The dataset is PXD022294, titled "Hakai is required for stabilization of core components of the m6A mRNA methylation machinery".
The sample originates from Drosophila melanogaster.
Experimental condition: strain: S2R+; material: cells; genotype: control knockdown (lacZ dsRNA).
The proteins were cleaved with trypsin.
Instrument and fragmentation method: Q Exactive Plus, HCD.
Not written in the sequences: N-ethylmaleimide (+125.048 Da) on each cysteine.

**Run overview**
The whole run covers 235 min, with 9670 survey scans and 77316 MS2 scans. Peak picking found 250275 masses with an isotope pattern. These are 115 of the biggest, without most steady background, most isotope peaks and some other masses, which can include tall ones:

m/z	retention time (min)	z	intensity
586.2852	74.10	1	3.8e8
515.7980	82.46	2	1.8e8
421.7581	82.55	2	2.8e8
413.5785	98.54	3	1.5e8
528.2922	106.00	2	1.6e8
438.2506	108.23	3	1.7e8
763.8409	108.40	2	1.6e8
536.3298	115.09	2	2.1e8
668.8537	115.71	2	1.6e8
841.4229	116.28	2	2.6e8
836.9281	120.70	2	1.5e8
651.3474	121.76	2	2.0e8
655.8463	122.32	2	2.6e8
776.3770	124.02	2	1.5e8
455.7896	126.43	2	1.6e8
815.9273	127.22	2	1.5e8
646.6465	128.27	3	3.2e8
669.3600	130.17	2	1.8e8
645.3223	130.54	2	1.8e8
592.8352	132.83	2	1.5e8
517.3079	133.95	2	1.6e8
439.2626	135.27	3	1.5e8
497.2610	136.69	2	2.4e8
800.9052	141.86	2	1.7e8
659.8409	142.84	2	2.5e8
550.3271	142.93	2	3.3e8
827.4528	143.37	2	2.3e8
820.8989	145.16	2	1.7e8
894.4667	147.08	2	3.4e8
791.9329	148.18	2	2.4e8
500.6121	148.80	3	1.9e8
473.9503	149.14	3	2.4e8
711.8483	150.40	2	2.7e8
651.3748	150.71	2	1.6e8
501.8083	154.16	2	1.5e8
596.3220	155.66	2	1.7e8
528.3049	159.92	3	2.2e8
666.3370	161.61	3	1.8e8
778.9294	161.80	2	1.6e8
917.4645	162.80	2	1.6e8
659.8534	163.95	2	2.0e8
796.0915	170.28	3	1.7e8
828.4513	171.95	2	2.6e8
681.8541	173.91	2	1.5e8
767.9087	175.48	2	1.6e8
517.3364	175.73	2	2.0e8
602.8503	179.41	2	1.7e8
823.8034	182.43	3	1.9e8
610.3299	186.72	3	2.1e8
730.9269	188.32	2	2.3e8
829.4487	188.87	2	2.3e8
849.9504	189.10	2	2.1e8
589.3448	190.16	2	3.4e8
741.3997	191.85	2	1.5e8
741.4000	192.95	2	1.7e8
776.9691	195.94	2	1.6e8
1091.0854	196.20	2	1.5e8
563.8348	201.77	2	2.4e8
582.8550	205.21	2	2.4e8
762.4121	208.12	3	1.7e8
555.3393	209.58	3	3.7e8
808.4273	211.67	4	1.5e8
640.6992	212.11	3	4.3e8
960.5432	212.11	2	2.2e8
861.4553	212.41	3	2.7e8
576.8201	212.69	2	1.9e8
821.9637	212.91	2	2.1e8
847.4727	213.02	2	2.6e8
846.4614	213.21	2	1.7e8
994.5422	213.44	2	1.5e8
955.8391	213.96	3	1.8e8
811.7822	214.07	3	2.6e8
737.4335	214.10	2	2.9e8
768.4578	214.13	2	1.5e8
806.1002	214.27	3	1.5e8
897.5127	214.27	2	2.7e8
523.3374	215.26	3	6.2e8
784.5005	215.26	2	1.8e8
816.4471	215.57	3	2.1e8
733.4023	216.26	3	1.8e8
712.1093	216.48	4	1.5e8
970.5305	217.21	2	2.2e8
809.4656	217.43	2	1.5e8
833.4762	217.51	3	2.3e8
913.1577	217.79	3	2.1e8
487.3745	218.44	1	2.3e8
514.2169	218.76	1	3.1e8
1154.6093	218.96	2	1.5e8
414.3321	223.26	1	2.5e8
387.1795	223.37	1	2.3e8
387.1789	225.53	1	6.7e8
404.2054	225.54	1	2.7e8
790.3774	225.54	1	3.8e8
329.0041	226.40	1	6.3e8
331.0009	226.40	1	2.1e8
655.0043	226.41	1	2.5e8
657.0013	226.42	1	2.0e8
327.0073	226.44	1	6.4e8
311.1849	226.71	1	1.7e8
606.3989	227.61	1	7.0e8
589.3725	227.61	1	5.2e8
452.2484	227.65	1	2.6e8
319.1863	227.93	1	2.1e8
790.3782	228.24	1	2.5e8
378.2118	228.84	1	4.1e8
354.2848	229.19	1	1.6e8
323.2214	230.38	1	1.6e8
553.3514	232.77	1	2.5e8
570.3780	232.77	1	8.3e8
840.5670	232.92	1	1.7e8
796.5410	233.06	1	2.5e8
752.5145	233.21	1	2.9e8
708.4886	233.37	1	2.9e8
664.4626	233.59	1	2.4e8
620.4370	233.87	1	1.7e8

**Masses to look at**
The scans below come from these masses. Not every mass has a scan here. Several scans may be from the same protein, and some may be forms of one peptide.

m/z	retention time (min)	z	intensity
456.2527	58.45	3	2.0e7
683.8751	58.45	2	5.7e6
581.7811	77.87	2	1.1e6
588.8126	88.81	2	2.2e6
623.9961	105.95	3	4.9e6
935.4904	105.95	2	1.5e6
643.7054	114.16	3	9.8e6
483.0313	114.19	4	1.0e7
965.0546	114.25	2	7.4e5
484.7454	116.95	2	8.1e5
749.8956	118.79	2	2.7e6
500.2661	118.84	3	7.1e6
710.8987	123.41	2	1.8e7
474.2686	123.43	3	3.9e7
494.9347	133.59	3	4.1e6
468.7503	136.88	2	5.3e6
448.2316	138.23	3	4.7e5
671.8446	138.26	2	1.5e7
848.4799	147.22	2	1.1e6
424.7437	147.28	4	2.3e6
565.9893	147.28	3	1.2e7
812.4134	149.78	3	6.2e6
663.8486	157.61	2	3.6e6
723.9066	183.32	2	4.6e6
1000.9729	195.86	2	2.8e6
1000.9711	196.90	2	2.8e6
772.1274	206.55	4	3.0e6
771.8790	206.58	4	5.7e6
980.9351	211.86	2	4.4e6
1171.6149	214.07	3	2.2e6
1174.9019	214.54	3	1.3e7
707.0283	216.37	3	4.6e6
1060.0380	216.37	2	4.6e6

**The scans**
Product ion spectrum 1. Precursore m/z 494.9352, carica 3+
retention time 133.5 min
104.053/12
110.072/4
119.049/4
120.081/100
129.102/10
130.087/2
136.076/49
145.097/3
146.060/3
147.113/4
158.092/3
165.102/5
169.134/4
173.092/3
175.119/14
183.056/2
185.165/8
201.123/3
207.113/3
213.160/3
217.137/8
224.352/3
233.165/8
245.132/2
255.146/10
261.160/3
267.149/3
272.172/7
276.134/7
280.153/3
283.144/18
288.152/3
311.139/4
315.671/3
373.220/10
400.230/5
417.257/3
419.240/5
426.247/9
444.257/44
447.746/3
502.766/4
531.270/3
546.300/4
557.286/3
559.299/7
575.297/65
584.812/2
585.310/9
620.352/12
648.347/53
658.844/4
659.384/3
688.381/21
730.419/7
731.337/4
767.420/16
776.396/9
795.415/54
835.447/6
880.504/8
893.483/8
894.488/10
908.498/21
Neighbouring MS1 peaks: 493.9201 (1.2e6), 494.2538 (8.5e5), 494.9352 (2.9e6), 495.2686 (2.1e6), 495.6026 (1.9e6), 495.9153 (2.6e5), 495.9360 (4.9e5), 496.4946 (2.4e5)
Annotated peaks: 175.119 -> y_1+, 272.172 -> y_2+, 373.220 -> y_3+, 444.257 -> y_4+, 575.297 -> y_5+, 288.152 -> y_5++, 688.381 -> y_6+, 835.447 -> y_7+, 648.347 -> b_6+, 795.415 -> b_7+, 908.498 -> b_8+, 158.092 -> y_1-NH3+, 255.146 -> y_2-NH3+, 426.247 -> y_4-H2O+, 557.286 -> y_5-H2O+, 120.081 -> b_2-NH3++, 559.299 -> b_5-H2O+, 280.153 -> b_5-H2O++, 315.671 -> b_6-H2O++, 620.352 -> a_6+, 767.420 -> a_7+, 880.504 -> a_8+, 145.097 -> AT-CO internal, 173.092 -> AT internal, 217.137 -> LM-CO internal, 233.165 -> FL-CO internal, 245.132 -> LM internal, 261.160 -> FL internal, 104.053 -> M immonium, 136.076 -> Y immonium
Best match: RVAYSAFLMATPR (0.99)
Protein: 116 kDa U5 small nuclear ribonucleoprotein component (Dmel\CG4849, Q9VAX8)
Likely co-fragmented peptide: YFFQYALENKR [z=3] - 311.139 -> b_2+, 417.257 -> y_3+, 546.300 -> y_4+, 659.384 -> y_5+, 730.419 -> y_6+, 893.483 -> y_7+

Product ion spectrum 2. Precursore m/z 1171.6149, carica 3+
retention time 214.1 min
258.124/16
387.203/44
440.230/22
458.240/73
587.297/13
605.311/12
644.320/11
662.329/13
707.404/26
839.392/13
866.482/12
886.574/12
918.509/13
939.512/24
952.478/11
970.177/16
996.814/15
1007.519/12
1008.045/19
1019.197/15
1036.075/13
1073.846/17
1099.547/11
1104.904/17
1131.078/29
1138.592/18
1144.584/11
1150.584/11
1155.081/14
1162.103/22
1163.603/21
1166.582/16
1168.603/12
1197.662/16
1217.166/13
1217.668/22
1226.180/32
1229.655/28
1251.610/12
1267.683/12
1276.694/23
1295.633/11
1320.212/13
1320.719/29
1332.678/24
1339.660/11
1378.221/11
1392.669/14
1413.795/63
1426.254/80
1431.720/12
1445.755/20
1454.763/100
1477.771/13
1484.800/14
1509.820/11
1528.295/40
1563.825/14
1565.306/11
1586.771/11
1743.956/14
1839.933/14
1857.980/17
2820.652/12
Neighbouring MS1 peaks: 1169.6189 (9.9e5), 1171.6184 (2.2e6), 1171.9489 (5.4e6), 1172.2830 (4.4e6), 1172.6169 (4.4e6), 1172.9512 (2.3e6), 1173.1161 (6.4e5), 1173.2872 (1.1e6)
Annotated peaks: 886.574 -> y_8+, 1413.795 -> y_13+, 707.404 -> y_13++, 1857.980 -> y_17+, 1197.662 -> y_22++, 1226.180 -> y_23++, 1276.694 -> y_24++, 1320.212 -> y_25++, 1426.254 -> y_27++, 1454.763 -> y_28++, 1528.295 -> y_29++, 1563.825 -> y_30++, 1104.904 -> y_31+++, 387.203 -> b_3+, 458.240 -> b_4+, 605.311 -> b_5+, 662.329 -> b_6+, 1217.166 -> y_23-H2O++, 1217.668 -> y_23-NH3++, 1267.683 -> y_24-H2O++, 1445.755 -> y_28-H2O++, 440.230 -> b_4-H2O+, 587.297 -> b_5-H2O+, 644.320 -> b_6-H2O+, 258.124 -> WA internal, 1320.719 -> y_25++ M+1
Best match: SIWAFGPDSTGPNILVDDTLPSEVDKNLLTAVK (0.90)
Protein: 116 kDa U5 small nuclear ribonucleoprotein component (Dmel\CG4849, Q9VAX8)

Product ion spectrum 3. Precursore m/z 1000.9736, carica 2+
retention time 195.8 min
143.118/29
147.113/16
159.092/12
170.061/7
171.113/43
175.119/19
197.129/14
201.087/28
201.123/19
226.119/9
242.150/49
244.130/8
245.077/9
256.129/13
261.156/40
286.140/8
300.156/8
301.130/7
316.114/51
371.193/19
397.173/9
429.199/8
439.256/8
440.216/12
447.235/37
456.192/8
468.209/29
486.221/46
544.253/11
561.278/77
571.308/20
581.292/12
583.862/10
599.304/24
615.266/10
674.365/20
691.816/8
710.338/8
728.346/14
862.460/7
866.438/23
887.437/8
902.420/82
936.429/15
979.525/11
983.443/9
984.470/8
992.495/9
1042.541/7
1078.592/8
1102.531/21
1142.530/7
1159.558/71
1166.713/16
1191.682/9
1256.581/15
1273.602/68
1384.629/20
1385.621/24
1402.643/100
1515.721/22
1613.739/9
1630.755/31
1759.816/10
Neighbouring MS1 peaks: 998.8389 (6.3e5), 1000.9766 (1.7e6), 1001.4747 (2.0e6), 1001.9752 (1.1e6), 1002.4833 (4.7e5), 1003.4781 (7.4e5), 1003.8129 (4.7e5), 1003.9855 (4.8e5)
Annotated peaks: 147.113 -> y_1+, 261.156 -> y_2+, 447.235 -> y_3+, 561.278 -> y_4+, 674.365 -> y_5+, 902.420 -> y_6+, 1102.531 -> y_8+, 1159.558 -> y_9+, 1273.602 -> y_10+, 1402.643 -> y_11+, 1515.721 -> y_12+, 1630.755 -> y_13+, 171.113 -> b_2+, 242.150 -> b_3+, 371.193 -> b_4+, 486.221 -> b_5+, 599.304 -> b_6+, 728.346 -> b_7+, 244.130 -> y_2-NH3+, 544.253 -> y_4-NH3+, 984.470 -> y_7-NH3+, 1142.530 -> y_9-NH3+, 1256.581 -> y_10-NH3+, 1384.629 -> y_11-H2O+, 1385.621 -> y_11-NH3+, 1613.739 -> y_13-NH3+, 468.209 -> b_5-H2O+, 581.292 -> b_6-H2O+, 710.338 -> b_7-H2O+, 143.118 -> a_2+, 571.308 -> a_6+, 201.087 -> AE internal, 201.123 -> TV internal, 245.077 -> ED internal, 301.130 -> NW internal, 316.114 -> AED internal, 429.199 -> LAED internal, 456.192 -> CIN internal, 159.092 -> W immonium
Best match: GLAEDIENGTVCINWNK (0.99)
Protein: 116 kDa U5 small nuclear ribonucleoprotein component (Dmel\CG4849, Q9VAX8)

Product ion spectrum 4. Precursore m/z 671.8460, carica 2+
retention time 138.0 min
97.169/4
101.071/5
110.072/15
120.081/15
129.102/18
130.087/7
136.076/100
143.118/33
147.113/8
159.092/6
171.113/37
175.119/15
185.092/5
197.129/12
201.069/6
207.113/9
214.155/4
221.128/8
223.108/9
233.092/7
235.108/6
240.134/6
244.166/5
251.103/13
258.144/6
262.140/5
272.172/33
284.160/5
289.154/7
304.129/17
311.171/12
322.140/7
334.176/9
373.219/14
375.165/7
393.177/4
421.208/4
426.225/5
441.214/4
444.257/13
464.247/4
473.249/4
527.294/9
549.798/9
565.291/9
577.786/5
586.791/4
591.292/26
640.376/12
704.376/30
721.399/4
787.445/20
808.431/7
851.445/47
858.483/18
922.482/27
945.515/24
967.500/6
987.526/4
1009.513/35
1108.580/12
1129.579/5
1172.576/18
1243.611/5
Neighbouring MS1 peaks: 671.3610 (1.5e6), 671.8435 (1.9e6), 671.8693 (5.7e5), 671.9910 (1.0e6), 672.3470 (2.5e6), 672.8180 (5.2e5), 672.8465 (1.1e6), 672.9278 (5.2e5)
Relative to scan 1, the neutral mass is about 140.11 Da lighter. The peaks in common include that scan's y_1+, y_2+, y_3+ and y_4+.
Annotated peaks: 175.119 -> y_1+, 272.172 -> y_2+, 373.219 -> y_3+, 444.257 -> y_4+, 591.292 -> y_5+, 704.376 -> y_6+, 851.445 -> y_7+, 426.225 -> y_7++, 922.482 -> y_8+, 1009.513 -> y_9+, 1172.576 -> y_10+, 586.791 -> y_10++, 1243.611 -> y_11+, 171.113 -> b_2+, 334.176 -> b_3+, 421.208 -> b_4+, 527.294 -> y_5-CH4SO+, 640.376 -> y_6-CH4SO+, 787.445 -> y_7-CH4SO+, 858.483 -> y_8-CH4SO+, 945.515 -> y_9-CH4SO+, 1108.580 -> y_10-CH4SO+, 577.786 -> y_10-H2O++, 143.118 -> a_2+, 207.113 -> AY-CO internal, 223.108 -> YS-CO internal, 233.092 -> YS-H2O internal, 235.108 -> AY internal, 251.103 -> YS internal, 304.129 -> AYS-H2O internal, 322.140 -> AYS internal, 393.177 -> AYSA internal, 120.081 -> F immonium, 136.076 -> Y immonium
Best match: VAYSAFLM[Oxidation]ATPR (0.99)
Protein: 116 kDa U5 small nuclear ribonucleoprotein component (Dmel\CG4849, Q9VAX8)

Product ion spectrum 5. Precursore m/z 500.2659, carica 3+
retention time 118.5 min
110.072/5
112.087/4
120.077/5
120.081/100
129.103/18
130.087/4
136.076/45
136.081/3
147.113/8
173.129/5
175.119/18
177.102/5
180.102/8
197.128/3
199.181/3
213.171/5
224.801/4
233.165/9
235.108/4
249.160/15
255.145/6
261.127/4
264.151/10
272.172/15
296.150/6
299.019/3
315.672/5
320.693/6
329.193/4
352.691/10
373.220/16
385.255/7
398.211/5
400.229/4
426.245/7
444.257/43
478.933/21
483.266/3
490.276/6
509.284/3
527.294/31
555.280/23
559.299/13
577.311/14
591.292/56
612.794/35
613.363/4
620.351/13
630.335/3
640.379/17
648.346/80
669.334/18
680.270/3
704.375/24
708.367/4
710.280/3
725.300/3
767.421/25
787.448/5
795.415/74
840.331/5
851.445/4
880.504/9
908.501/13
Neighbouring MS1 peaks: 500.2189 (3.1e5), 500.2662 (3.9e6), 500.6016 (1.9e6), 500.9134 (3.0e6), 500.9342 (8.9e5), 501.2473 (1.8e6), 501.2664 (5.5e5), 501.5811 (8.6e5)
Relative to scan 1, the neutral mass is about 15.99 Da heavier. The peaks in common include scan 1's b_6+, b_7+, b_8+, y_1+, y_2+, y_3+ and y_4+. Shifted by that mass, divided by the ion's charge: scan 1's y_5+ to 591.292, y_5++ to 296.150, y_6+ to 704.375, y_7+ to 851.445.
Annotated peaks: 175.119 -> y_1+, 272.172 -> y_2+, 373.220 -> y_3+, 444.257 -> y_4+, 591.292 -> y_5+, 296.150 -> y_5++, 704.375 -> y_6+, 352.691 -> y_6++, 851.445 -> y_7+, 490.276 -> b_4+, 577.311 -> b_5+, 648.346 -> b_6+, 795.415 -> b_7+, 398.211 -> b_7++, 908.501 -> b_8+, 255.145 -> y_2-NH3+, 426.245 -> y_4-H2O+, 527.294 -> y_5-CH4SO+, 264.151 -> y_5-CH4SO++, 640.379 -> y_6-CH4SO+, 320.693 -> y_6-CH4SO++, 787.448 -> y_7-CH4SO+, 120.077 -> b_2-NH3++, 559.299 -> b_5-H2O+, 630.335 -> b_6-H2O+, 315.672 -> b_6-H2O++, 555.280 -> b_10-NH3++, 620.351 -> a_6+, 767.421 -> a_7+, 880.504 -> a_8+, 478.933 -> p-CH4SO+++, 235.108 -> AY internal, 261.127 -> LM[Oxidation] internal, 112.087 -> R-NH3 immonium, 120.081 -> F immonium, 136.076 -> Y immonium
Best match: RVAYSAFLM[Oxidation]ATPR (0.99)
Protein: 116 kDa U5 small nuclear ribonucleoprotein component (Dmel\CG4849, Q9VAX8)

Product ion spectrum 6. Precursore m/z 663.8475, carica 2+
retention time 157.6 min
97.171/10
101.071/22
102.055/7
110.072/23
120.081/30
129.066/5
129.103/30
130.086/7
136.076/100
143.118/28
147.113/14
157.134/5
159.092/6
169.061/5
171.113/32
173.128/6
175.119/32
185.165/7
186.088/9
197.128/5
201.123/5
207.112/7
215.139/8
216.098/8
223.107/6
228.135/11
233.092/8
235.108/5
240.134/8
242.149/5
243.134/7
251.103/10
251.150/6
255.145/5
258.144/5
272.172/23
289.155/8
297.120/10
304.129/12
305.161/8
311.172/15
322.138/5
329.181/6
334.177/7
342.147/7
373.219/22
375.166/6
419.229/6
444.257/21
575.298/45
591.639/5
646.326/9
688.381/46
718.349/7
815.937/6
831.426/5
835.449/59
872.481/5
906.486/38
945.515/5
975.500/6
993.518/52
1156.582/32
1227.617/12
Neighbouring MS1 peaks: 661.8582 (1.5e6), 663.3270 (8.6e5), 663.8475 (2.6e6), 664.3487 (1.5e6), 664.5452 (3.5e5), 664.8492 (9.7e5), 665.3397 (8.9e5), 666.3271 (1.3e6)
Relative to scan 4, this peptide measures about 16.00 Da lighter. Recurring here: scan 4's b_2+, b_3+, y_1+, y_2+, y_3+ and y_4+. Shifted by that mass: scan 4's y_5+ to 575.298, y_6+ to 688.381, y_7+ to 835.449, y_8+ to 906.486, y_9+ to 993.518.
Annotated peaks: 175.119 -> y_1+, 272.172 -> y_2+, 373.219 -> y_3+, 444.257 -> y_4+, 575.298 -> y_5+, 688.381 -> y_6+, 835.449 -> y_7+, 906.486 -> y_8+, 993.518 -> y_9+, 1156.582 -> y_10+, 1227.617 -> y_11+, 171.113 -> b_2+, 334.177 -> b_3+, 255.145 -> y_2-NH3+, 975.500 -> y_9-H2O+, 143.118 -> a_2+, 207.112 -> AY-CO internal, 223.107 -> YS-CO internal, 233.092 -> YS-H2O internal, 235.108 -> AY internal, 251.103 -> YS internal, 304.129 -> AYS-H2O internal, 322.138 -> AYS internal, 419.229 -> SAFL internal, 120.081 -> F immonium, 136.076 -> Y immonium
Best match: VAYSAFLMATPR (0.99)
Protein: 116 kDa U5 small nuclear ribonucleoprotein component (Dmel\CG4849, Q9VAX8)

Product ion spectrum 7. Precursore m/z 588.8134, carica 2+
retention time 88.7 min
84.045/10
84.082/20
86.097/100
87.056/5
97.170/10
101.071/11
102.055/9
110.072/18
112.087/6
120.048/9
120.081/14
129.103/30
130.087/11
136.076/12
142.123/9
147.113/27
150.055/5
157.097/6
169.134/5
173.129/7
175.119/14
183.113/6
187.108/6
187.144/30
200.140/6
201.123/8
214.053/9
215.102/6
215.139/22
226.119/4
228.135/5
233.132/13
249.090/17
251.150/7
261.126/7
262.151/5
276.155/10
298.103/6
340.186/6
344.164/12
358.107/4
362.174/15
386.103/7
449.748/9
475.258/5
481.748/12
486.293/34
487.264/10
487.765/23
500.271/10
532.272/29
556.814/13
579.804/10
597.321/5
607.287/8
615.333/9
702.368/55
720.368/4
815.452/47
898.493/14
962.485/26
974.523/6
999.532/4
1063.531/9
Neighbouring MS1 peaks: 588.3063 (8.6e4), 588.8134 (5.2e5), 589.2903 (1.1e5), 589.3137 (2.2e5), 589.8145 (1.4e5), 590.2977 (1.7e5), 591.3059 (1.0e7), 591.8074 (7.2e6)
Annotated peaks: 147.113 -> y_1+, 276.155 -> y_2+, 486.293 -> y_4+, 615.333 -> y_5+, 702.368 -> y_6+, 815.452 -> y_7+, 962.485 -> y_8+, 481.748 -> y_8++, 1063.531 -> y_9+, 532.272 -> y_9++, 215.139 -> b_2+, 362.174 -> b_3+, 475.258 -> b_4+, 129.103 -> y_1-H2O+, 130.087 -> y_1-NH3+, 597.321 -> y_5-H2O+, 898.493 -> y_8-CH4SO+, 449.748 -> y_8-CH4SO++, 999.532 -> y_9-CH4SO+, 500.271 -> y_9-CH4SO++, 344.164 -> b_3-H2O+, 187.144 -> a_2+, 556.814 -> p-CH4SO++, 579.804 -> p-H2O++, 173.129 -> IS-CO internal, 183.113 -> IS-H2O internal, 201.123 -> IS internal, 233.132 -> M[Oxidation]I-CO internal, 249.090 -> TM[Oxidation] internal, 261.126 -> M[Oxidation]I internal, 340.186 -> EPL internal, 84.045 -> E-H2O immonium, 84.082 -> K-NH3 immonium, 86.097 -> L/I immonium, 102.055 -> E immonium
Best match: ITM[Oxidation]ISEPLEK (0.99)
Protein: 116 kDa U5 small nuclear ribonucleoprotein component (Dmel\CG4849, Q9VAX8)

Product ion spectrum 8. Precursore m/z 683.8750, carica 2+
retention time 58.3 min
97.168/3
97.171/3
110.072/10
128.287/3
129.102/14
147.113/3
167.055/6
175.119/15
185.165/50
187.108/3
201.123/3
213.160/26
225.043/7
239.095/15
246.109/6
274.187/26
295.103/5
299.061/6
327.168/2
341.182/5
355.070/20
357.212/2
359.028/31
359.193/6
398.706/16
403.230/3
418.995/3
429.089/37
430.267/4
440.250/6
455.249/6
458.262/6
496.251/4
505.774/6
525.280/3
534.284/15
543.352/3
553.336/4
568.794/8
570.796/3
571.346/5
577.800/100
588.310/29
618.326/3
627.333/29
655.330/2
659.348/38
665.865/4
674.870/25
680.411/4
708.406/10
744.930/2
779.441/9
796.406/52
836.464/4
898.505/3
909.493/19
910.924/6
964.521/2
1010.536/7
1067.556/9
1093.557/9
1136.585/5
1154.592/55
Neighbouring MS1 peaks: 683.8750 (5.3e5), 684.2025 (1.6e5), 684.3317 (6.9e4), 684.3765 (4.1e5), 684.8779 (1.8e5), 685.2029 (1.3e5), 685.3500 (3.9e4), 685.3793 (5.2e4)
Annotated peaks: 175.119 -> y_1+, 274.187 -> y_2+, 403.230 -> y_3+, 588.310 -> y_5+, 659.348 -> y_6+, 796.406 -> y_7+, 398.706 -> y_7++, 909.493 -> y_8+, 455.249 -> y_8++, 1010.536 -> y_9+, 505.774 -> y_9++, 1067.556 -> y_10+, 534.284 -> y_10++, 1154.592 -> y_11+, 577.800 -> y_11++, 627.333 -> y_12++, 213.160 -> b_2+, 357.212 -> b_4+, 458.262 -> b_5+, 571.346 -> b_6+, 708.406 -> b_7+, 779.441 -> b_8+, 836.464 -> b_9+, 964.521 -> b_10+, 1093.557 -> b_11+, 525.280 -> y_10-H2O++, 1136.585 -> y_11-H2O+, 568.794 -> y_11-H2O++, 618.326 -> y_12-H2O++, 440.250 -> b_5-H2O+, 553.336 -> b_6-H2O+, 185.165 -> a_2+, 430.267 -> a_5+, 543.352 -> a_6+, 680.411 -> a_7+, 674.870 -> p-H2O++, 187.108 -> VS internal, 246.109 -> SGT internal, 359.193 -> SGTL internal, 110.072 -> H immonium
Best match: IVSGTLHAGQEVR (0.99)
Protein: 116 kDa U5 small nuclear ribonucleoprotein component (Dmel\CG4849, Q9VAX8)

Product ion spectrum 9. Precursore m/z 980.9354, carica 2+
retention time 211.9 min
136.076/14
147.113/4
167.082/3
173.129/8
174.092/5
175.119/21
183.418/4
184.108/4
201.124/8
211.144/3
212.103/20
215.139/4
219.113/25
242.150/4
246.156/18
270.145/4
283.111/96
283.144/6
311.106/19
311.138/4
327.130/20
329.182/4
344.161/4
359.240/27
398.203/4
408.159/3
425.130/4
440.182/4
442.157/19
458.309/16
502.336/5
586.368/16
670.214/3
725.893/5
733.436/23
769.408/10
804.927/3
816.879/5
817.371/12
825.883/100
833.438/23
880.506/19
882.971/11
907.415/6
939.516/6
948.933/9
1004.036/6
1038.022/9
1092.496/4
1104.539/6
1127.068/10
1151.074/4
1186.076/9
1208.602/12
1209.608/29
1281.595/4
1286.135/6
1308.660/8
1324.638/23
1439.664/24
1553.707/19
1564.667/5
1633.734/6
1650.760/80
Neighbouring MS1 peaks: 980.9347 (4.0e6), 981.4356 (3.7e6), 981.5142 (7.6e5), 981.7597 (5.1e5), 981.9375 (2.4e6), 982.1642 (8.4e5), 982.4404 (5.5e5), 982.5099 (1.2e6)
Annotated peaks: 175.119 -> y_1+, 246.156 -> y_2+, 359.240 -> y_3+, 458.309 -> y_4+, 586.368 -> y_5+, 733.436 -> y_6+, 880.506 -> y_7+, 1209.608 -> y_9+, 1324.638 -> y_10+, 1439.664 -> y_11+, 1553.707 -> y_12+, 1650.760 -> y_13+, 825.883 -> y_13++, 907.415 -> y_14++, 311.106 -> b_2+, 408.159 -> b_3+, 1633.734 -> y_13-NH3+, 816.879 -> y_13-H2O++, 817.371 -> y_13-NH3++, 344.161 -> b_3-CH4SO+, 283.111 -> a_2+, 948.933 -> p-CH4SO++, 184.108 -> PN-CO internal, 212.103 -> PN internal, 327.130 -> PND internal, 442.157 -> PNDD internal, 670.214 -> PNDDC internal, 136.076 -> Y immonium
Best match: M[Oxidation]YPNDDCTFFQVLAR (0.99)
Protein: 116 kDa U5 small nuclear ribonucleoprotein component (Dmel\CG4849, Q9VAX8)

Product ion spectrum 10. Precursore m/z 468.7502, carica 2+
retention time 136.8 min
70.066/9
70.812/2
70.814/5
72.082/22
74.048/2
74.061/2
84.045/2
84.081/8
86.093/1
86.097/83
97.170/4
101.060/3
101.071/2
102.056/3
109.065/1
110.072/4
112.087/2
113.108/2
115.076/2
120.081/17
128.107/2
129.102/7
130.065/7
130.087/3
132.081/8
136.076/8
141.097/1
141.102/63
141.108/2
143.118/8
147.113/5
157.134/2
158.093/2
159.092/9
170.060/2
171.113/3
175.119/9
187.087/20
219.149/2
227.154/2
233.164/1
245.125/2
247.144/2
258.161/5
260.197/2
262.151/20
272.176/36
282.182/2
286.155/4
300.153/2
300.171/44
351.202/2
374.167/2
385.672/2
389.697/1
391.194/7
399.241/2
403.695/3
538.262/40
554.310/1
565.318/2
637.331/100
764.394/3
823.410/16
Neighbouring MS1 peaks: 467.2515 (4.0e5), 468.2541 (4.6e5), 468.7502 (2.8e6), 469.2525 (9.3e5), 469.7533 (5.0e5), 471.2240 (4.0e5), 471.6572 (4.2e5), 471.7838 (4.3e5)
Annotated peaks: 175.119 -> y_1+, 262.151 -> y_2+, 391.194 -> y_3+, 538.262 -> y_4+, 637.331 -> y_5+, 823.410 -> y_6+, 300.171 -> b_2+, 399.241 -> b_3+, 158.093 -> y_1-NH3+, 245.125 -> y_2-NH3+, 374.167 -> y_3-NH3+, 403.695 -> y_6-NH3++, 272.176 -> a_2+, 219.149 -> VF-CO internal, 247.144 -> VF internal, 258.161 -> WV-CO internal, 286.155 -> WV internal, 72.082 -> V immonium, 84.045 -> E-H2O immonium, 86.097 -> L/I immonium, 102.056 -> E immonium, 112.087 -> R-NH3 immonium, 120.081 -> F immonium, 159.092 -> W immonium
Best match: LWVFESR (0.99)
Protein: 116 kDa U5 small nuclear ribonucleoprotein component (Dmel\CG4849, Q9VAX8)

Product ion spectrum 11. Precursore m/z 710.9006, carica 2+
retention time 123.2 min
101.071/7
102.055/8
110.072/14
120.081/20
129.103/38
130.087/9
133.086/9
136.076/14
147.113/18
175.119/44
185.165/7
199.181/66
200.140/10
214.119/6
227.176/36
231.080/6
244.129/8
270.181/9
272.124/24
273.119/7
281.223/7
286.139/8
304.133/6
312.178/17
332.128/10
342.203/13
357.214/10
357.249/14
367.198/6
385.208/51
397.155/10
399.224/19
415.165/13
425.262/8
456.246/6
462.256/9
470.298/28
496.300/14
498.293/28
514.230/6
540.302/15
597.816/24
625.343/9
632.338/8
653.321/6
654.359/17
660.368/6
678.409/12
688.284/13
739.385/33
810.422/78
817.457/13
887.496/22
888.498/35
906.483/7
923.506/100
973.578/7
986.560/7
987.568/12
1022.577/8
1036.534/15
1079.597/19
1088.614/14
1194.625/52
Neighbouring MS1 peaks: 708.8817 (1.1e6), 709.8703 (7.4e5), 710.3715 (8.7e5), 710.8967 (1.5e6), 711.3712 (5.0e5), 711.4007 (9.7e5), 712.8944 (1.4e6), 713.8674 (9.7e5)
Annotated peaks: 175.119 -> y_1+, 312.178 -> y_2+, 425.262 -> y_3+, 496.300 -> y_4+, 625.343 -> y_5+, 739.385 -> y_6+, 810.422 -> y_7+, 923.506 -> y_8+, 462.256 -> y_8++, 1022.577 -> y_9+, 1079.597 -> y_10+, 540.302 -> y_10++, 1194.625 -> y_11+, 597.816 -> y_11++, 654.359 -> y_12++, 227.176 -> b_2+, 342.203 -> b_3+, 399.224 -> b_4+, 498.293 -> b_5+, 906.483 -> y_8-NH3+, 199.181 -> a_2+, 470.298 -> a_5+, 270.181 -> GVI internal, 272.124 -> DGV internal, 286.139 -> LDG internal, 385.208 -> LDGV internal, 102.055 -> E immonium, 110.072 -> H immonium
Best match: ILDGVIANEALHR (0.99)
Protein: 116 kDa U5 small nuclear ribonucleoprotein component (Dmel\CG4849, Q9VAX8)

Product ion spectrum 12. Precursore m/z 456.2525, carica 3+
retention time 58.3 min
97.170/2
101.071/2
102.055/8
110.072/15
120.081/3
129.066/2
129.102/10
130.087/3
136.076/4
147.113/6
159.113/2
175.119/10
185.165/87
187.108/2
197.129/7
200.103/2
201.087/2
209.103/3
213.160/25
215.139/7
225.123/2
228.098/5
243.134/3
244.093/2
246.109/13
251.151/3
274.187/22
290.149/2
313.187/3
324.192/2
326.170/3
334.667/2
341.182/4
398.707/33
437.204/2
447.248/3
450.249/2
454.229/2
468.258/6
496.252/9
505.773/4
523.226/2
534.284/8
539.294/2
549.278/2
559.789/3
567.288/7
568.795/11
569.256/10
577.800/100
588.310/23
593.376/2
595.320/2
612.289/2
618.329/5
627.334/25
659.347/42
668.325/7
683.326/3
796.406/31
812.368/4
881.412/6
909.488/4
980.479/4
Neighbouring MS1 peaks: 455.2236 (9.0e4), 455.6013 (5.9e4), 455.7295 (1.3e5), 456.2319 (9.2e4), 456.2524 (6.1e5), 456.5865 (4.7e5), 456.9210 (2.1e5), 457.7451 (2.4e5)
The same neutral mass as scan 8, in a different charge state and at about the same time. Shared peaks include scan 8's y_6+, y_7+, y_7++, y_8+, y_9++, y_10++, y_11++ and y_12++.
Annotated peaks: 175.119 -> y_1+, 274.187 -> y_2+, 588.310 -> y_5+, 659.347 -> y_6+, 796.406 -> y_7+, 398.707 -> y_7++, 909.488 -> y_8+, 505.773 -> y_9++, 534.284 -> y_10++, 577.800 -> y_11++, 627.334 -> y_12++, 213.160 -> b_2+, 568.795 -> y_11-H2O++, 618.329 -> y_12-H2O++, 185.165 -> a_2+, 450.249 -> p-H2O+++, 129.066 -> AG internal, 159.113 -> VS-CO internal, 187.108 -> VS internal, 197.129 -> TL-H2O internal, 209.103 -> HA internal, 215.139 -> TL internal, 228.098 -> SGT-H2O internal, 246.109 -> SGT internal, 251.151 -> LH internal, 101.071 -> Q immonium, 102.055 -> E immonium, 110.072 -> H immonium
Best match: IVSGTLHAGQEVR (0.99)
Protein: 116 kDa U5 small nuclear ribonucleoprotein component (Dmel\CG4849, Q9VAX8)

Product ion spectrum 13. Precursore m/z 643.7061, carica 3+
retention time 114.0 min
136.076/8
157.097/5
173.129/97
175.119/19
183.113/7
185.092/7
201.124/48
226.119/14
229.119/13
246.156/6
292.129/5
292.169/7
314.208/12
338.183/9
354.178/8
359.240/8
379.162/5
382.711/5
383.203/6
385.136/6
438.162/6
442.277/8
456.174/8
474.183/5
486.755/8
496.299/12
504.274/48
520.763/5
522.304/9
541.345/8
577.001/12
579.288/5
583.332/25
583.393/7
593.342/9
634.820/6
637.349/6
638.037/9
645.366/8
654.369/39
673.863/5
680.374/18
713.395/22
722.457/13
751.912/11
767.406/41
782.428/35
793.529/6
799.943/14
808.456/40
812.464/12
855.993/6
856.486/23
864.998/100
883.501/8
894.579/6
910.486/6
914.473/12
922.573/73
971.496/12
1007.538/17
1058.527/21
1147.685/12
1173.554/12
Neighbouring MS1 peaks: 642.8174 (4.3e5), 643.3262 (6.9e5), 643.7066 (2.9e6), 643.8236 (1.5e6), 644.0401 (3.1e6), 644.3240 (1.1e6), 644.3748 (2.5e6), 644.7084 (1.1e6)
Annotated peaks: 175.119 -> y_1+, 246.156 -> y_2+, 359.240 -> y_3+, 496.299 -> y_4+, 583.332 -> y_5+, 292.169 -> y_5++, 654.369 -> y_6+, 782.428 -> y_7+, 910.486 -> y_8+, 1007.538 -> y_9+, 504.274 -> y_9++, 673.863 -> y_12++, 751.912 -> y_13++, 808.456 -> y_14++, 864.998 -> y_15++, 577.001 -> y_15+++, 201.124 -> b_2+, 314.208 -> b_3+, 583.393 -> b_5+, 793.529 -> b_7+, 922.573 -> b_8+, 1147.685 -> b_10+, 637.349 -> y_6-NH3+, 382.711 -> y_7-H2O++, 383.203 -> y_7-NH3++, 799.943 -> y_14-NH3++, 855.993 -> y_15-H2O++, 856.486 -> y_15-NH3++, 183.113 -> b_2-H2O+, 173.129 -> a_2+, 894.579 -> a_8+, 638.037 -> p-NH3+++, 226.119 -> PQ internal, 338.183 -> SHL internal, 354.178 -> PQQ internal
Best match: SIIIRPLEPQQASHLAR (0.99)
Protein: 116 kDa U5 small nuclear ribonucleoprotein component (Dmel\CG4849, Q9VAX8)

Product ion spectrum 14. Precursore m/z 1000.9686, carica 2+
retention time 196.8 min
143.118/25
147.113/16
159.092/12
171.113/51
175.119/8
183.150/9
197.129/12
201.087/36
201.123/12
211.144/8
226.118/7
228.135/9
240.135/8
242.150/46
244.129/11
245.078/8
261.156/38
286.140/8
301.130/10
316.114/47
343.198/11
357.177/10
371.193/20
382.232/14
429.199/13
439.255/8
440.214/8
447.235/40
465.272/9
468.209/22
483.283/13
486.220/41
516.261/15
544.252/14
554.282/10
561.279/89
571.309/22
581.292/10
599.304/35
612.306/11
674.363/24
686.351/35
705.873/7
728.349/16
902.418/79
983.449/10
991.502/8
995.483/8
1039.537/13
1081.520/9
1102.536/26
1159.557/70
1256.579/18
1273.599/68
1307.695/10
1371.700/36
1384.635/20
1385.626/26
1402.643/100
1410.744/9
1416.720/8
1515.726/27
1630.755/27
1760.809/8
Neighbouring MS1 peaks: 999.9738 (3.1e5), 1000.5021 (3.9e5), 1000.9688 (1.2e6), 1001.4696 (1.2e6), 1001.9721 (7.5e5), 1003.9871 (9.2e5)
The same precursor as scan 3. Recurring here: that scan's y_5+, y_6+, y_8+, y_9+, y_10+, y_11+, y_12+ and y_13+.
Annotated peaks: 147.113 -> y_1+, 261.156 -> y_2+, 447.235 -> y_3+, 561.279 -> y_4+, 674.363 -> y_5+, 902.418 -> y_6+, 1102.536 -> y_8+, 1159.557 -> y_9+, 1273.599 -> y_10+, 1402.643 -> y_11+, 1515.726 -> y_12+, 1630.755 -> y_13+, 171.113 -> b_2+, 242.150 -> b_3+, 371.193 -> b_4+, 486.220 -> b_5+, 599.304 -> b_6+, 728.349 -> b_7+, 244.129 -> y_2-NH3+, 544.252 -> y_4-NH3+, 1256.579 -> y_10-NH3+, 1384.635 -> y_11-H2O+, 1385.626 -> y_11-NH3+, 468.209 -> b_5-H2O+, 581.292 -> b_6-H2O+, 1081.520 -> b_11-H2O+, 143.118 -> a_2+, 343.198 -> a_4+, 571.309 -> a_6+, 201.087 -> AE internal, 201.123 -> TV internal, 228.135 -> IN internal, 245.078 -> ED internal, 301.130 -> NW internal, 316.114 -> AED internal, 357.177 -> IEN internal, 429.199 -> LAED internal, 159.092 -> W immonium
Best match: GLAEDIENGTVCINWNK (0.99)
Protein: 116 kDa U5 small nuclear ribonucleoprotein component (Dmel\CG4849, Q9VAX8)

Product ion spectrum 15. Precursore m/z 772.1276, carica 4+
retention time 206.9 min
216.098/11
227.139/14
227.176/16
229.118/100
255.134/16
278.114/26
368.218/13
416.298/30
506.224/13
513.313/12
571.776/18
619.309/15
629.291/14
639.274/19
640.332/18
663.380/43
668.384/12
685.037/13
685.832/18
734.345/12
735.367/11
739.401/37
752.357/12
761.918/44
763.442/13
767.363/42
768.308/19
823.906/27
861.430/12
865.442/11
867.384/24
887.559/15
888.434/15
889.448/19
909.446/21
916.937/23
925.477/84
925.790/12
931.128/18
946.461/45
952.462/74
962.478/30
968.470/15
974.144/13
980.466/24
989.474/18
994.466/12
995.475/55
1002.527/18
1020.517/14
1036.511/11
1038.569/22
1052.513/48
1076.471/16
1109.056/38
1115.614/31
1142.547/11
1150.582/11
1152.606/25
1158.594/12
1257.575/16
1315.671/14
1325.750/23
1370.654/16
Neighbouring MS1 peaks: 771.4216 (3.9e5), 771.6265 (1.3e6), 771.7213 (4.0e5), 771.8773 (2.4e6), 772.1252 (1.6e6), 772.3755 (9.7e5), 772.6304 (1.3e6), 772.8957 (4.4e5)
Annotated peaks: 416.298 -> y_3+, 668.384 -> y_5+, 1142.547 -> y_8+, 571.776 -> y_8++, 1257.575 -> y_9+, 629.291 -> y_9++, 1370.654 -> y_10+, 685.832 -> y_10++, 767.363 -> y_11++, 823.906 -> y_12++, 888.434 -> y_13++, 916.937 -> y_14++, 1052.513 -> y_17++, 1109.056 -> y_18++, 1158.594 -> y_19++, 861.430 -> y_21+++, 909.446 -> y_23+++, 952.462 -> y_24+++, 995.475 -> y_25+++, 229.118 -> b_2+, 867.384 -> b_8+, 980.466 -> b_9+, 1150.582 -> b_11+, 513.313 -> y_4-H2O+, 735.367 -> y_11-CH4SO++, 1020.517 -> y_17-CH4SO++, 962.478 -> b_18-H2O++, 216.098 -> GTG internal, 227.176 -> IL internal
Best match: VEESGEHVILGTGELYLDCVM[Oxidation]HDLRK as its M+2 isotope (0.99)
Protein: 116 kDa U5 small nuclear ribonucleoprotein component (Dmel\CG4849, Q9VAX8)

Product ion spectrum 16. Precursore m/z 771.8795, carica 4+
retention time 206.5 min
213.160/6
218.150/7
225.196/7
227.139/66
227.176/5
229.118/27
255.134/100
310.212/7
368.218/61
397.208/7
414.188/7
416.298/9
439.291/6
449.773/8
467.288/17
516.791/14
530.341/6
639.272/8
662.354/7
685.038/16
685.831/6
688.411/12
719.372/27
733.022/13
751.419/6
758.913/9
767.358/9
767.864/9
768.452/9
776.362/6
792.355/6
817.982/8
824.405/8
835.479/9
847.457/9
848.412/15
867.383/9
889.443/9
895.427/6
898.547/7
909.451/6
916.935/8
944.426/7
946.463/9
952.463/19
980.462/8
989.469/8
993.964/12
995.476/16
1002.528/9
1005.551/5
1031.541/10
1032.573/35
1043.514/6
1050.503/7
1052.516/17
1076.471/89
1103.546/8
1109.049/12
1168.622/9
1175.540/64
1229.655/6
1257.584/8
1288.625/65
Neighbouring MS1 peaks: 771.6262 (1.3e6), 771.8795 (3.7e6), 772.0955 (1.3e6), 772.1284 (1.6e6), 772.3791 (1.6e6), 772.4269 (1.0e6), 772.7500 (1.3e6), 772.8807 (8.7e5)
Annotated peaks: 416.298 -> y_3+, 1257.584 -> y_9+, 685.831 -> y_10++, 767.358 -> y_11++, 916.935 -> y_14++, 1052.516 -> y_17++, 1109.049 -> y_18++, 909.451 -> y_23+++, 952.463 -> y_24+++, 995.476 -> y_25+++, 229.118 -> b_2+, 867.383 -> b_8+, 980.462 -> b_9+, 751.419 -> y_6-CH4SO+, 1043.514 -> y_17-H2O++, 848.412 -> b_16-H2O++, 767.864 -> y_11++ M+1
Best match: VEESGEHVILGTGELYLDCVM[Oxidation]HDLRK as its M+1 isotope (0.90)
Protein: 116 kDa U5 small nuclear ribonucleoprotein component (Dmel\CG4849, Q9VAX8)

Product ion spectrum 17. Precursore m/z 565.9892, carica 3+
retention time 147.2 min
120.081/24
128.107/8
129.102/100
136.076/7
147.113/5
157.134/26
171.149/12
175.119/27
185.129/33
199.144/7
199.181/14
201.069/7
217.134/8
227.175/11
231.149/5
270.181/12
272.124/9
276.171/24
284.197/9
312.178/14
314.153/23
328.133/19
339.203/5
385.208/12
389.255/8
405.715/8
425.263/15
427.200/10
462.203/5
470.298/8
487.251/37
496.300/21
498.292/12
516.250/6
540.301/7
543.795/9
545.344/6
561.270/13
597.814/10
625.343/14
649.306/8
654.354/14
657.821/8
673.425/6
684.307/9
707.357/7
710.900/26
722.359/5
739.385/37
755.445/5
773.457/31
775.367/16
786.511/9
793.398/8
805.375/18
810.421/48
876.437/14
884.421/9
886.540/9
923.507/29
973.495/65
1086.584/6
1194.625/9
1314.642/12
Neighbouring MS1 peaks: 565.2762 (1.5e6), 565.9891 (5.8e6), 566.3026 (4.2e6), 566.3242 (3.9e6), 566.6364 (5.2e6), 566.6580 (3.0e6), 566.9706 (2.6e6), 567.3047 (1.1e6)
Relative to scan 11, this peptide measures about 275.16 Da heavier. Shared peaks include that scan's y_5+, y_6+, y_7+, y_8+, y_10++, y_11+, y_11++ and y_12++. Moved by the same mass: that scan's b_5+ to 773.457 (b_7+ here).
Annotated peaks: 175.119 -> y_1+, 312.178 -> y_2+, 425.263 -> y_3+, 496.300 -> y_4+, 625.343 -> y_5+, 739.385 -> y_6+, 810.421 -> y_7+, 405.715 -> y_7++, 923.507 -> y_8+, 540.301 -> y_10++, 1194.625 -> y_11+, 597.814 -> y_11++, 654.354 -> y_12++, 710.900 -> y_13++, 276.171 -> b_2+, 389.255 -> b_3+, 773.457 -> b_7+, 886.540 -> b_8+, 722.359 -> y_6-NH3+, 793.398 -> y_7-NH3+, 755.445 -> b_7-H2O+, 270.181 -> GVI internal, 272.124 -> DGV internal, 385.208 -> LDGV internal, 470.298 -> KILD internal, 120.081 -> F immonium
Best match: FKILDGVIANEALHR (0.99)
Protein: 116 kDa U5 small nuclear ribonucleoprotein component (Dmel\CG4849, Q9VAX8)
Likely co-fragmented peptide: IAVVCIPSEDELKR [z=3] - 185.129 -> b_2+, 284.197 -> b_3+, 545.344 -> y_4+, 876.437 -> y_7+, 973.495 -> y_8+, 1086.584 -> y_9+, 1314.642 -> y_10+

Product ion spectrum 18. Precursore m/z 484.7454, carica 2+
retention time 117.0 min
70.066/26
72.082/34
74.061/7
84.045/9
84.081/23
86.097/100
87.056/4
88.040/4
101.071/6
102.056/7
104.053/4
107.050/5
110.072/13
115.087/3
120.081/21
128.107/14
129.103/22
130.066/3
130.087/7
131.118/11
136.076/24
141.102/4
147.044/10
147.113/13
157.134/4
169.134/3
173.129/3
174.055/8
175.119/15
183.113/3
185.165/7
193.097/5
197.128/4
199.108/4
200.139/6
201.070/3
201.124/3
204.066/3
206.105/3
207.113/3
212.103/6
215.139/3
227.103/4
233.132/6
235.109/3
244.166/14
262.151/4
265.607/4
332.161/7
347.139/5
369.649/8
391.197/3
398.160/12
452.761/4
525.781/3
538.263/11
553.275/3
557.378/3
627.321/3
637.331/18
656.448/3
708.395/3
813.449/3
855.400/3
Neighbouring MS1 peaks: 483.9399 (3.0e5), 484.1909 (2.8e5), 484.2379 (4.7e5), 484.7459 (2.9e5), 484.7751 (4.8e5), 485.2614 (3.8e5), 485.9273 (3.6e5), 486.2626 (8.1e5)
Against scan 10, the neutral mass is about 31.99 Da heavier. The peaks in common include that scan's y_1+, y_2+, y_3+, y_4+ and y_5+. Shifted by that mass: that scan's b_2+ to 332.161, y_6+ to 855.400.
Annotated peaks: 175.119 -> y_1+, 262.151 -> y_2+, 391.197 -> y_3+, 538.263 -> y_4+, 637.331 -> y_5+, 855.400 -> y_6+, 332.161 -> b_2+, 72.082 -> V immonium, 84.045 -> E-H2O immonium, 86.097 -> L/I immonium, 102.056 -> E immonium, 120.081 -> F immonium
Best match: LW[Dioxidation]VFESR (0.75)
Protein: 116 kDa U5 small nuclear ribonucleoprotein component (Dmel\CG4849, Q9VAX8), if the peptide is right

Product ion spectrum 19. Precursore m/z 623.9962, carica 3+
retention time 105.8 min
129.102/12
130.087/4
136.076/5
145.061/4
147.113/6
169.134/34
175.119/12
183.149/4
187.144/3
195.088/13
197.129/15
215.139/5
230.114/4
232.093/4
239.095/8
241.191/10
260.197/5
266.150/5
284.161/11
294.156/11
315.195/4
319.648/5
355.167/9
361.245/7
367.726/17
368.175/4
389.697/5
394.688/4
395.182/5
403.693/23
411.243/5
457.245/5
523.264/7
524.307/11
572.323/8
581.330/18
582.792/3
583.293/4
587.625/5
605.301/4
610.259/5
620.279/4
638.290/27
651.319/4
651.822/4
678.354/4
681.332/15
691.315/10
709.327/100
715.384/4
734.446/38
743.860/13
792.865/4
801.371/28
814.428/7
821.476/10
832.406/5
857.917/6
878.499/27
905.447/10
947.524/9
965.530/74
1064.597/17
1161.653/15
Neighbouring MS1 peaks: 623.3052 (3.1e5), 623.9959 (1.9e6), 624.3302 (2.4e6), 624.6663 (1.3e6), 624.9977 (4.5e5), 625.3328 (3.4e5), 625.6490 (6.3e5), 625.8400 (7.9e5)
Annotated peaks: 147.113 -> y_1+, 260.197 -> y_2+, 361.245 -> y_3+, 524.307 -> y_4+, 734.446 -> y_6+, 367.726 -> y_6++, 821.476 -> y_7+, 411.243 -> y_7++, 878.499 -> y_8+, 965.530 -> y_9+, 1064.597 -> y_10+, 1161.653 -> y_11+, 581.330 -> y_11++, 195.088 -> b_2+, 294.156 -> b_3+, 523.264 -> b_5+, 638.290 -> b_6+, 319.648 -> b_6++, 709.327 -> b_7+, 355.167 -> b_7++, 403.693 -> b_8++, 905.447 -> b_9+, 129.102 -> y_1-H2O+, 130.087 -> y_1-NH3+, 947.524 -> y_9-H2O+, 572.323 -> y_11-H2O++, 620.279 -> b_6-H2O+, 691.315 -> b_7-H2O+, 394.688 -> b_8-H2O++, 395.182 -> b_8-NH3++, 681.332 -> a_7+, 145.061 -> SG internal, 169.134 -> PV-CO internal, 187.144 -> TI-CO internal, 197.129 -> PV internal, 215.139 -> TI internal, 230.114 -> TQ internal, 232.093 -> SGS internal, 266.150 -> PVS-H2O internal, 284.161 -> PVS internal, 136.076 -> Y immonium
Best match: GHVTQDAPVSGSPIYTIK (0.99)
Protein: 116 kDa U5 small nuclear ribonucleoprotein component (Dmel\CG4849, Q9VAX8)

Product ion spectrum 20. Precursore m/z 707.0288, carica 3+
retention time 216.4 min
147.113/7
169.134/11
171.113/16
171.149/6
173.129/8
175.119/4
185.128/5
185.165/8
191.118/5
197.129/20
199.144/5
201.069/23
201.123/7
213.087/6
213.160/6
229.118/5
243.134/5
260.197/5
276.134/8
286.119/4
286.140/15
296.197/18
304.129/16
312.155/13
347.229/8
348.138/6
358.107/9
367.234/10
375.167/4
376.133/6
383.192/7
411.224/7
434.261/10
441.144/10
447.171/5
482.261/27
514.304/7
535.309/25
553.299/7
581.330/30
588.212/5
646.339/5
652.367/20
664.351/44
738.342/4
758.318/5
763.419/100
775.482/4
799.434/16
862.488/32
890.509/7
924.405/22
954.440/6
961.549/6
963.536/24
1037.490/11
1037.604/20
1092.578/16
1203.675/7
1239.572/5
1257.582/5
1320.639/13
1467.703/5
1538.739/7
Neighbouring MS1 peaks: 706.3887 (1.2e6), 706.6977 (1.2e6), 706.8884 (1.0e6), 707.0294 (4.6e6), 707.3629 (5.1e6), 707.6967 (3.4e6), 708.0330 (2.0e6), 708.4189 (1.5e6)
Annotated peaks: 147.113 -> y_1+, 260.197 -> y_2+, 347.229 -> y_3+, 434.261 -> y_4+, 535.309 -> y_5+, 664.351 -> y_6+, 763.419 -> y_7+, 862.488 -> y_8+, 963.536 -> y_9+, 1092.578 -> y_10+, 1320.639 -> y_11+, 1467.703 -> y_12+, 1538.739 -> y_13+, 171.113 -> b_2+, 286.140 -> b_3+, 383.192 -> b_4+, 482.261 -> b_5+, 581.330 -> b_6+, 652.367 -> b_7+, 799.434 -> b_8+, 1257.582 -> b_11+, 646.339 -> y_6-H2O+, 1239.572 -> b_11-H2O+, 169.134 -> PV-CO internal, 171.149 -> VV-CO internal, 173.129 -> TV-CO internal, 197.129 -> PV internal, 199.144 -> VV internal, 201.123 -> TV internal, 213.087 -> DP internal, 229.118 -> VE internal, 296.197 -> PVV internal, 312.155 -> DPV internal, 348.138 -> FC-CO internal, 358.107 -> CE internal, 367.234 -> PVVA internal, 376.133 -> FC internal, 411.224 -> DPVV internal, 447.171 -> AFC internal, 514.304 -> PVVAF internal
Best match: VADPVVAFCETVVETSSLK (0.99)
Protein: 116 kDa U5 small nuclear ribonucleoprotein component (Dmel\CG4849, Q9VAX8)

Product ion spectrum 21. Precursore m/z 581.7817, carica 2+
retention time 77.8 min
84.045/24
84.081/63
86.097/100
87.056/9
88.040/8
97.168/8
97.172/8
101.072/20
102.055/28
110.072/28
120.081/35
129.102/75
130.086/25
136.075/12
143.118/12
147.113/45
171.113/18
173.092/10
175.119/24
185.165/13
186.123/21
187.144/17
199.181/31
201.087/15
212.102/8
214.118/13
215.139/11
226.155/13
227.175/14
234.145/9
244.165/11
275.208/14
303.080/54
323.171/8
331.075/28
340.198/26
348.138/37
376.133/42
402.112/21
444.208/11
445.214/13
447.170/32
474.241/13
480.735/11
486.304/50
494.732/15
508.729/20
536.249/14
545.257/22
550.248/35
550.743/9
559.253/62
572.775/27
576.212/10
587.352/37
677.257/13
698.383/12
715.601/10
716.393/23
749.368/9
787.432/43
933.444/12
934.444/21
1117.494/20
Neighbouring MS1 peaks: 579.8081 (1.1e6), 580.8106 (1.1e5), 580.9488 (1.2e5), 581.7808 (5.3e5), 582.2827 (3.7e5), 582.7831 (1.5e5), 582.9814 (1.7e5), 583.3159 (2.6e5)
Annotated peaks: 147.113 -> y_1+, 275.208 -> y_2+, 486.304 -> y_4+, 587.352 -> y_5+, 716.393 -> y_6+, 787.432 -> y_7+, 376.133 -> b_2+, 447.170 -> b_3+, 576.212 -> b_4+, 677.257 -> b_5+, 508.729 -> b_8++, 129.102 -> y_1-H2O+, 130.086 -> y_1-NH3+, 698.383 -> y_6-H2O+, 348.138 -> a_2+, 572.775 -> p-H2O++, 340.198 -> PNK internal, 84.045 -> E-H2O immonium, 84.081 -> K-NH3 immonium, 87.056 -> N immonium, 102.055 -> E immonium, 120.081 -> F immonium
Best match: CFAETPNKK (0.99)
Protein: 116 kDa U5 small nuclear ribonucleoprotein component (Dmel\CG4849, Q9VAX8)

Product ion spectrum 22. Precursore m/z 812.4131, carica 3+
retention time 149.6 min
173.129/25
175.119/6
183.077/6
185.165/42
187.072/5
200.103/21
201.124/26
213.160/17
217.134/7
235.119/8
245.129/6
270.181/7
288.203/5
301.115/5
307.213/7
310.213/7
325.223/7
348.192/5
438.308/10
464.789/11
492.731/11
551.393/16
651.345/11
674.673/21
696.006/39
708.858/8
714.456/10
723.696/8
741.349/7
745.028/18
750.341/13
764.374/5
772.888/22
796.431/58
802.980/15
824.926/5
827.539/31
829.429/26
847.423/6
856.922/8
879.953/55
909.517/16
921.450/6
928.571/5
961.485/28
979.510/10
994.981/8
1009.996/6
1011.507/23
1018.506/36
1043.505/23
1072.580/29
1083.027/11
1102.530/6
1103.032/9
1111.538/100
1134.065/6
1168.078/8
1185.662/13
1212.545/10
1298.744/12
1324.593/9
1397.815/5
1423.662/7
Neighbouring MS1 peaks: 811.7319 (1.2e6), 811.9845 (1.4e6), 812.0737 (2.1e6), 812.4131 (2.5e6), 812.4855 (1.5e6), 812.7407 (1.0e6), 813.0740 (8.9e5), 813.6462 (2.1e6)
Annotated peaks: 175.119 -> y_1+, 928.571 -> y_8+, 464.789 -> y_8++, 651.345 -> y_11++, 708.858 -> y_12++, 772.888 -> y_13++, 829.429 -> y_14++, 879.953 -> y_15++, 961.485 -> y_16++, 1083.027 -> y_18++, 1111.538 -> y_19++, 1168.078 -> y_20++, 213.160 -> b_2+, 270.181 -> b_3+, 764.374 -> y_13-NH3++, 1009.996 -> y_17-NH3++, 1102.530 -> y_19-H2O++, 1103.032 -> y_19-NH3++, 1043.505 -> b_18-H2O++, 185.165 -> a_2+, 187.072 -> GE internal, 301.115 -> GEN internal
Best match: VLGENYTLQDEEDSRILQVGR as its M+1 isotope (0.99)
Protein: 116 kDa U5 small nuclear ribonucleoprotein component (Dmel\CG4849, Q9VAX8)

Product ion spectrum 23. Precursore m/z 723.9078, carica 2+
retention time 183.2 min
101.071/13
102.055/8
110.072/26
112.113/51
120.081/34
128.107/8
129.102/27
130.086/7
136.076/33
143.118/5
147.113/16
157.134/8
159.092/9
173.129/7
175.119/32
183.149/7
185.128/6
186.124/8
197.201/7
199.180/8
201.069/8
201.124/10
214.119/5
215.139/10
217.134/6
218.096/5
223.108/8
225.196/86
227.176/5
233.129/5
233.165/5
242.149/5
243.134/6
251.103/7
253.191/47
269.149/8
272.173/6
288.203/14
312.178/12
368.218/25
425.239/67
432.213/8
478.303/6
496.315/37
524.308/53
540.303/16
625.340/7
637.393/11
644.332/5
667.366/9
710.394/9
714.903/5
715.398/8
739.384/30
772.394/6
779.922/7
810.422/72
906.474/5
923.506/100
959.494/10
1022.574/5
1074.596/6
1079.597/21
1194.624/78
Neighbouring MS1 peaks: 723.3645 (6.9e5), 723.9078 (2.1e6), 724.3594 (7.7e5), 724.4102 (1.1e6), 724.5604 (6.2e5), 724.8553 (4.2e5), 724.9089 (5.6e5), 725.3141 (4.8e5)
Against scan 11, the neutral mass is about 26.01 Da heavier. Recurring here: scan 11's y_5+, y_6+, y_7+, y_8+, y_9+, y_10+, y_10++ and y_11+. Moved by the same mass: that scan's b_2+ to 253.191, b_3+ to 368.218, b_4+ to 425.239, b_5+ to 524.308.
Annotated peaks: 175.119 -> y_1+, 312.178 -> y_2+, 625.340 -> y_5+, 739.384 -> y_6+, 810.422 -> y_7+, 923.506 -> y_8+, 1022.574 -> y_9+, 1079.597 -> y_10+, 540.303 -> y_10++, 1194.624 -> y_11+, 253.191 -> b_2+, 368.218 -> b_3+, 425.239 -> b_4+, 524.308 -> b_5+, 637.393 -> b_6+, 906.474 -> y_8-NH3+, 112.113 -> a_1+, 225.196 -> a_2+, 496.315 -> a_5+, 714.903 -> p-H2O++, 715.398 -> p-NH3++, 157.134 -> IA-CO internal, 185.128 -> IA internal, 102.055 -> E immonium, 110.072 -> H immonium
Best match: [Delta:H(2)C(2)]-ILDGVIANEALHR (0.70)
Protein: 116 kDa U5 small nuclear ribonucleoprotein component (Dmel\CG4849, Q9VAX8), if the peptide is right

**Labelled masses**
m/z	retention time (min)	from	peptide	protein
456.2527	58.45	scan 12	IVSGTLHAGQEVR	116 kDa U5 small nuclear ribonucleoprotein component (Q9VAX8)
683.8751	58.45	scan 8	IVSGTLHAGQEVR	116 kDa U5 small nuclear ribonucleoprotein component (Q9VAX8)
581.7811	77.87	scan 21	CFAETPNKK	116 kDa U5 small nuclear ribonucleoprotein component (Q9VAX8)
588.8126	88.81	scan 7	ITM[Oxidation]ISEPLEK	116 kDa U5 small nuclear ribonucleoprotein component (Q9VAX8)
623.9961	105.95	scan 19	GHVTQDAPVSGSPIYTIK	116 kDa U5 small nuclear ribonucleoprotein component (Q9VAX8)
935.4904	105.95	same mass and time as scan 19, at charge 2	GHVTQDAPVSGSPIYTIK	116 kDa U5 small nuclear ribonucleoprotein component (Q9VAX8)
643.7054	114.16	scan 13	SIIIRPLEPQQASHLAR	116 kDa U5 small nuclear ribonucleoprotein component (Q9VAX8)
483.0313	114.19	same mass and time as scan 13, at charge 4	SIIIRPLEPQQASHLAR	116 kDa U5 small nuclear ribonucleoprotein component (Q9VAX8)
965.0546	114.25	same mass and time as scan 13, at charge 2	SIIIRPLEPQQASHLAR	116 kDa U5 small nuclear ribonucleoprotein component (Q9VAX8)
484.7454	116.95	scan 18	LW[Dioxidation]VFESR (uncertain)	116 kDa U5 small nuclear ribonucleoprotein component (Q9VAX8), if the peptide is right
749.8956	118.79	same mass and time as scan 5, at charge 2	RVAYSAFLM[Oxidation]ATPR	116 kDa U5 small nuclear ribonucleoprotein component (Q9VAX8)
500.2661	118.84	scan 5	RVAYSAFLM[Oxidation]ATPR	116 kDa U5 small nuclear ribonucleoprotein component (Q9VAX8)
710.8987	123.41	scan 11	ILDGVIANEALHR	116 kDa U5 small nuclear ribonucleoprotein component (Q9VAX8)
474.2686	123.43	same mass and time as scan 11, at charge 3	ILDGVIANEALHR	116 kDa U5 small nuclear ribonucleoprotein component (Q9VAX8)
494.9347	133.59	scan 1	RVAYSAFLMATPR	116 kDa U5 small nuclear ribonucleoprotein component (Q9VAX8)
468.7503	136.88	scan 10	LWVFESR	116 kDa U5 small nuclear ribonucleoprotein component (Q9VAX8)
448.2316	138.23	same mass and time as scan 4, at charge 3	VAYSAFLM[Oxidation]ATPR	116 kDa U5 small nuclear ribonucleoprotein component (Q9VAX8)
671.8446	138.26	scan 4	VAYSAFLM[Oxidation]ATPR	116 kDa U5 small nuclear ribonucleoprotein component (Q9VAX8)
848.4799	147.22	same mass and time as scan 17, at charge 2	FKILDGVIANEALHR	116 kDa U5 small nuclear ribonucleoprotein component (Q9VAX8)
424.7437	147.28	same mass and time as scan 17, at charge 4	FKILDGVIANEALHR	116 kDa U5 small nuclear ribonucleoprotein component (Q9VAX8)
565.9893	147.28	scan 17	FKILDGVIANEALHR	116 kDa U5 small nuclear ribonucleoprotein component (Q9VAX8)
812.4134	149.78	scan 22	VLGENYTLQDEEDSRILQVGR as its M+1 isotope	116 kDa U5 small nuclear ribonucleoprotein component (Q9VAX8)
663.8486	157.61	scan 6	VAYSAFLMATPR	116 kDa U5 small nuclear ribonucleoprotein component (Q9VAX8)
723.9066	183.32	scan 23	[Delta:H(2)C(2)]-ILDGVIANEALHR (uncertain)	116 kDa U5 small nuclear ribonucleoprotein component (Q9VAX8), if the peptide is right
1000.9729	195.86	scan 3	GLAEDIENGTVCINWNK	116 kDa U5 small nuclear ribonucleoprotein component (Q9VAX8)
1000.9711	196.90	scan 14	GLAEDIENGTVCINWNK	116 kDa U5 small nuclear ribonucleoprotein component (Q9VAX8)
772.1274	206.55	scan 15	VEESGEHVILGTGELYLDCVM[Oxidation]HDLRK as its M+2 isotope	116 kDa U5 small nuclear ribonucleoprotein component (Q9VAX8)
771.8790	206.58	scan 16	VEESGEHVILGTGELYLDCVM[Oxidation]HDLRK as its M+1 isotope	116 kDa U5 small nuclear ribonucleoprotein component (Q9VAX8)
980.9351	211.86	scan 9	M[Oxidation]YPNDDCTFFQVLAR	116 kDa U5 small nuclear ribonucleoprotein component (Q9VAX8)
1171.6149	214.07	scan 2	SIWAFGPDSTGPNILVDDTLPSEVDKNLLTAVK	116 kDa U5 small nuclear ribonucleoprotein component (Q9VAX8)
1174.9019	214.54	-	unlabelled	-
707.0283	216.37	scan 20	VADPVVAFCETVVETSSLK	116 kDa U5 small nuclear ribonucleoprotein component (Q9VAX8)
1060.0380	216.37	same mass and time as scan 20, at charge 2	VADPVVAFCETVVETSSLK	116 kDa U5 small nuclear ribonucleoprotein component (Q9VAX8)

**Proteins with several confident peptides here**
- Scans 1, 2, 3, 4, 5, 6, 7, 8, 9, 10, 11, 12, 13, 14, 15, 16, 17, 19, 20, 21 and 22: 16 peptides of 116 kDa U5 small nuclear ribonucleoprotein component (Dmel\CG4849, Q9VAX8). These scans cover residues 484-539, 624-649, 658-685, 688-714, 734-766, 792-806, 817-829, 858-875 and 918-934 of its 975 residues. Scans 18 and 23 may belong here too.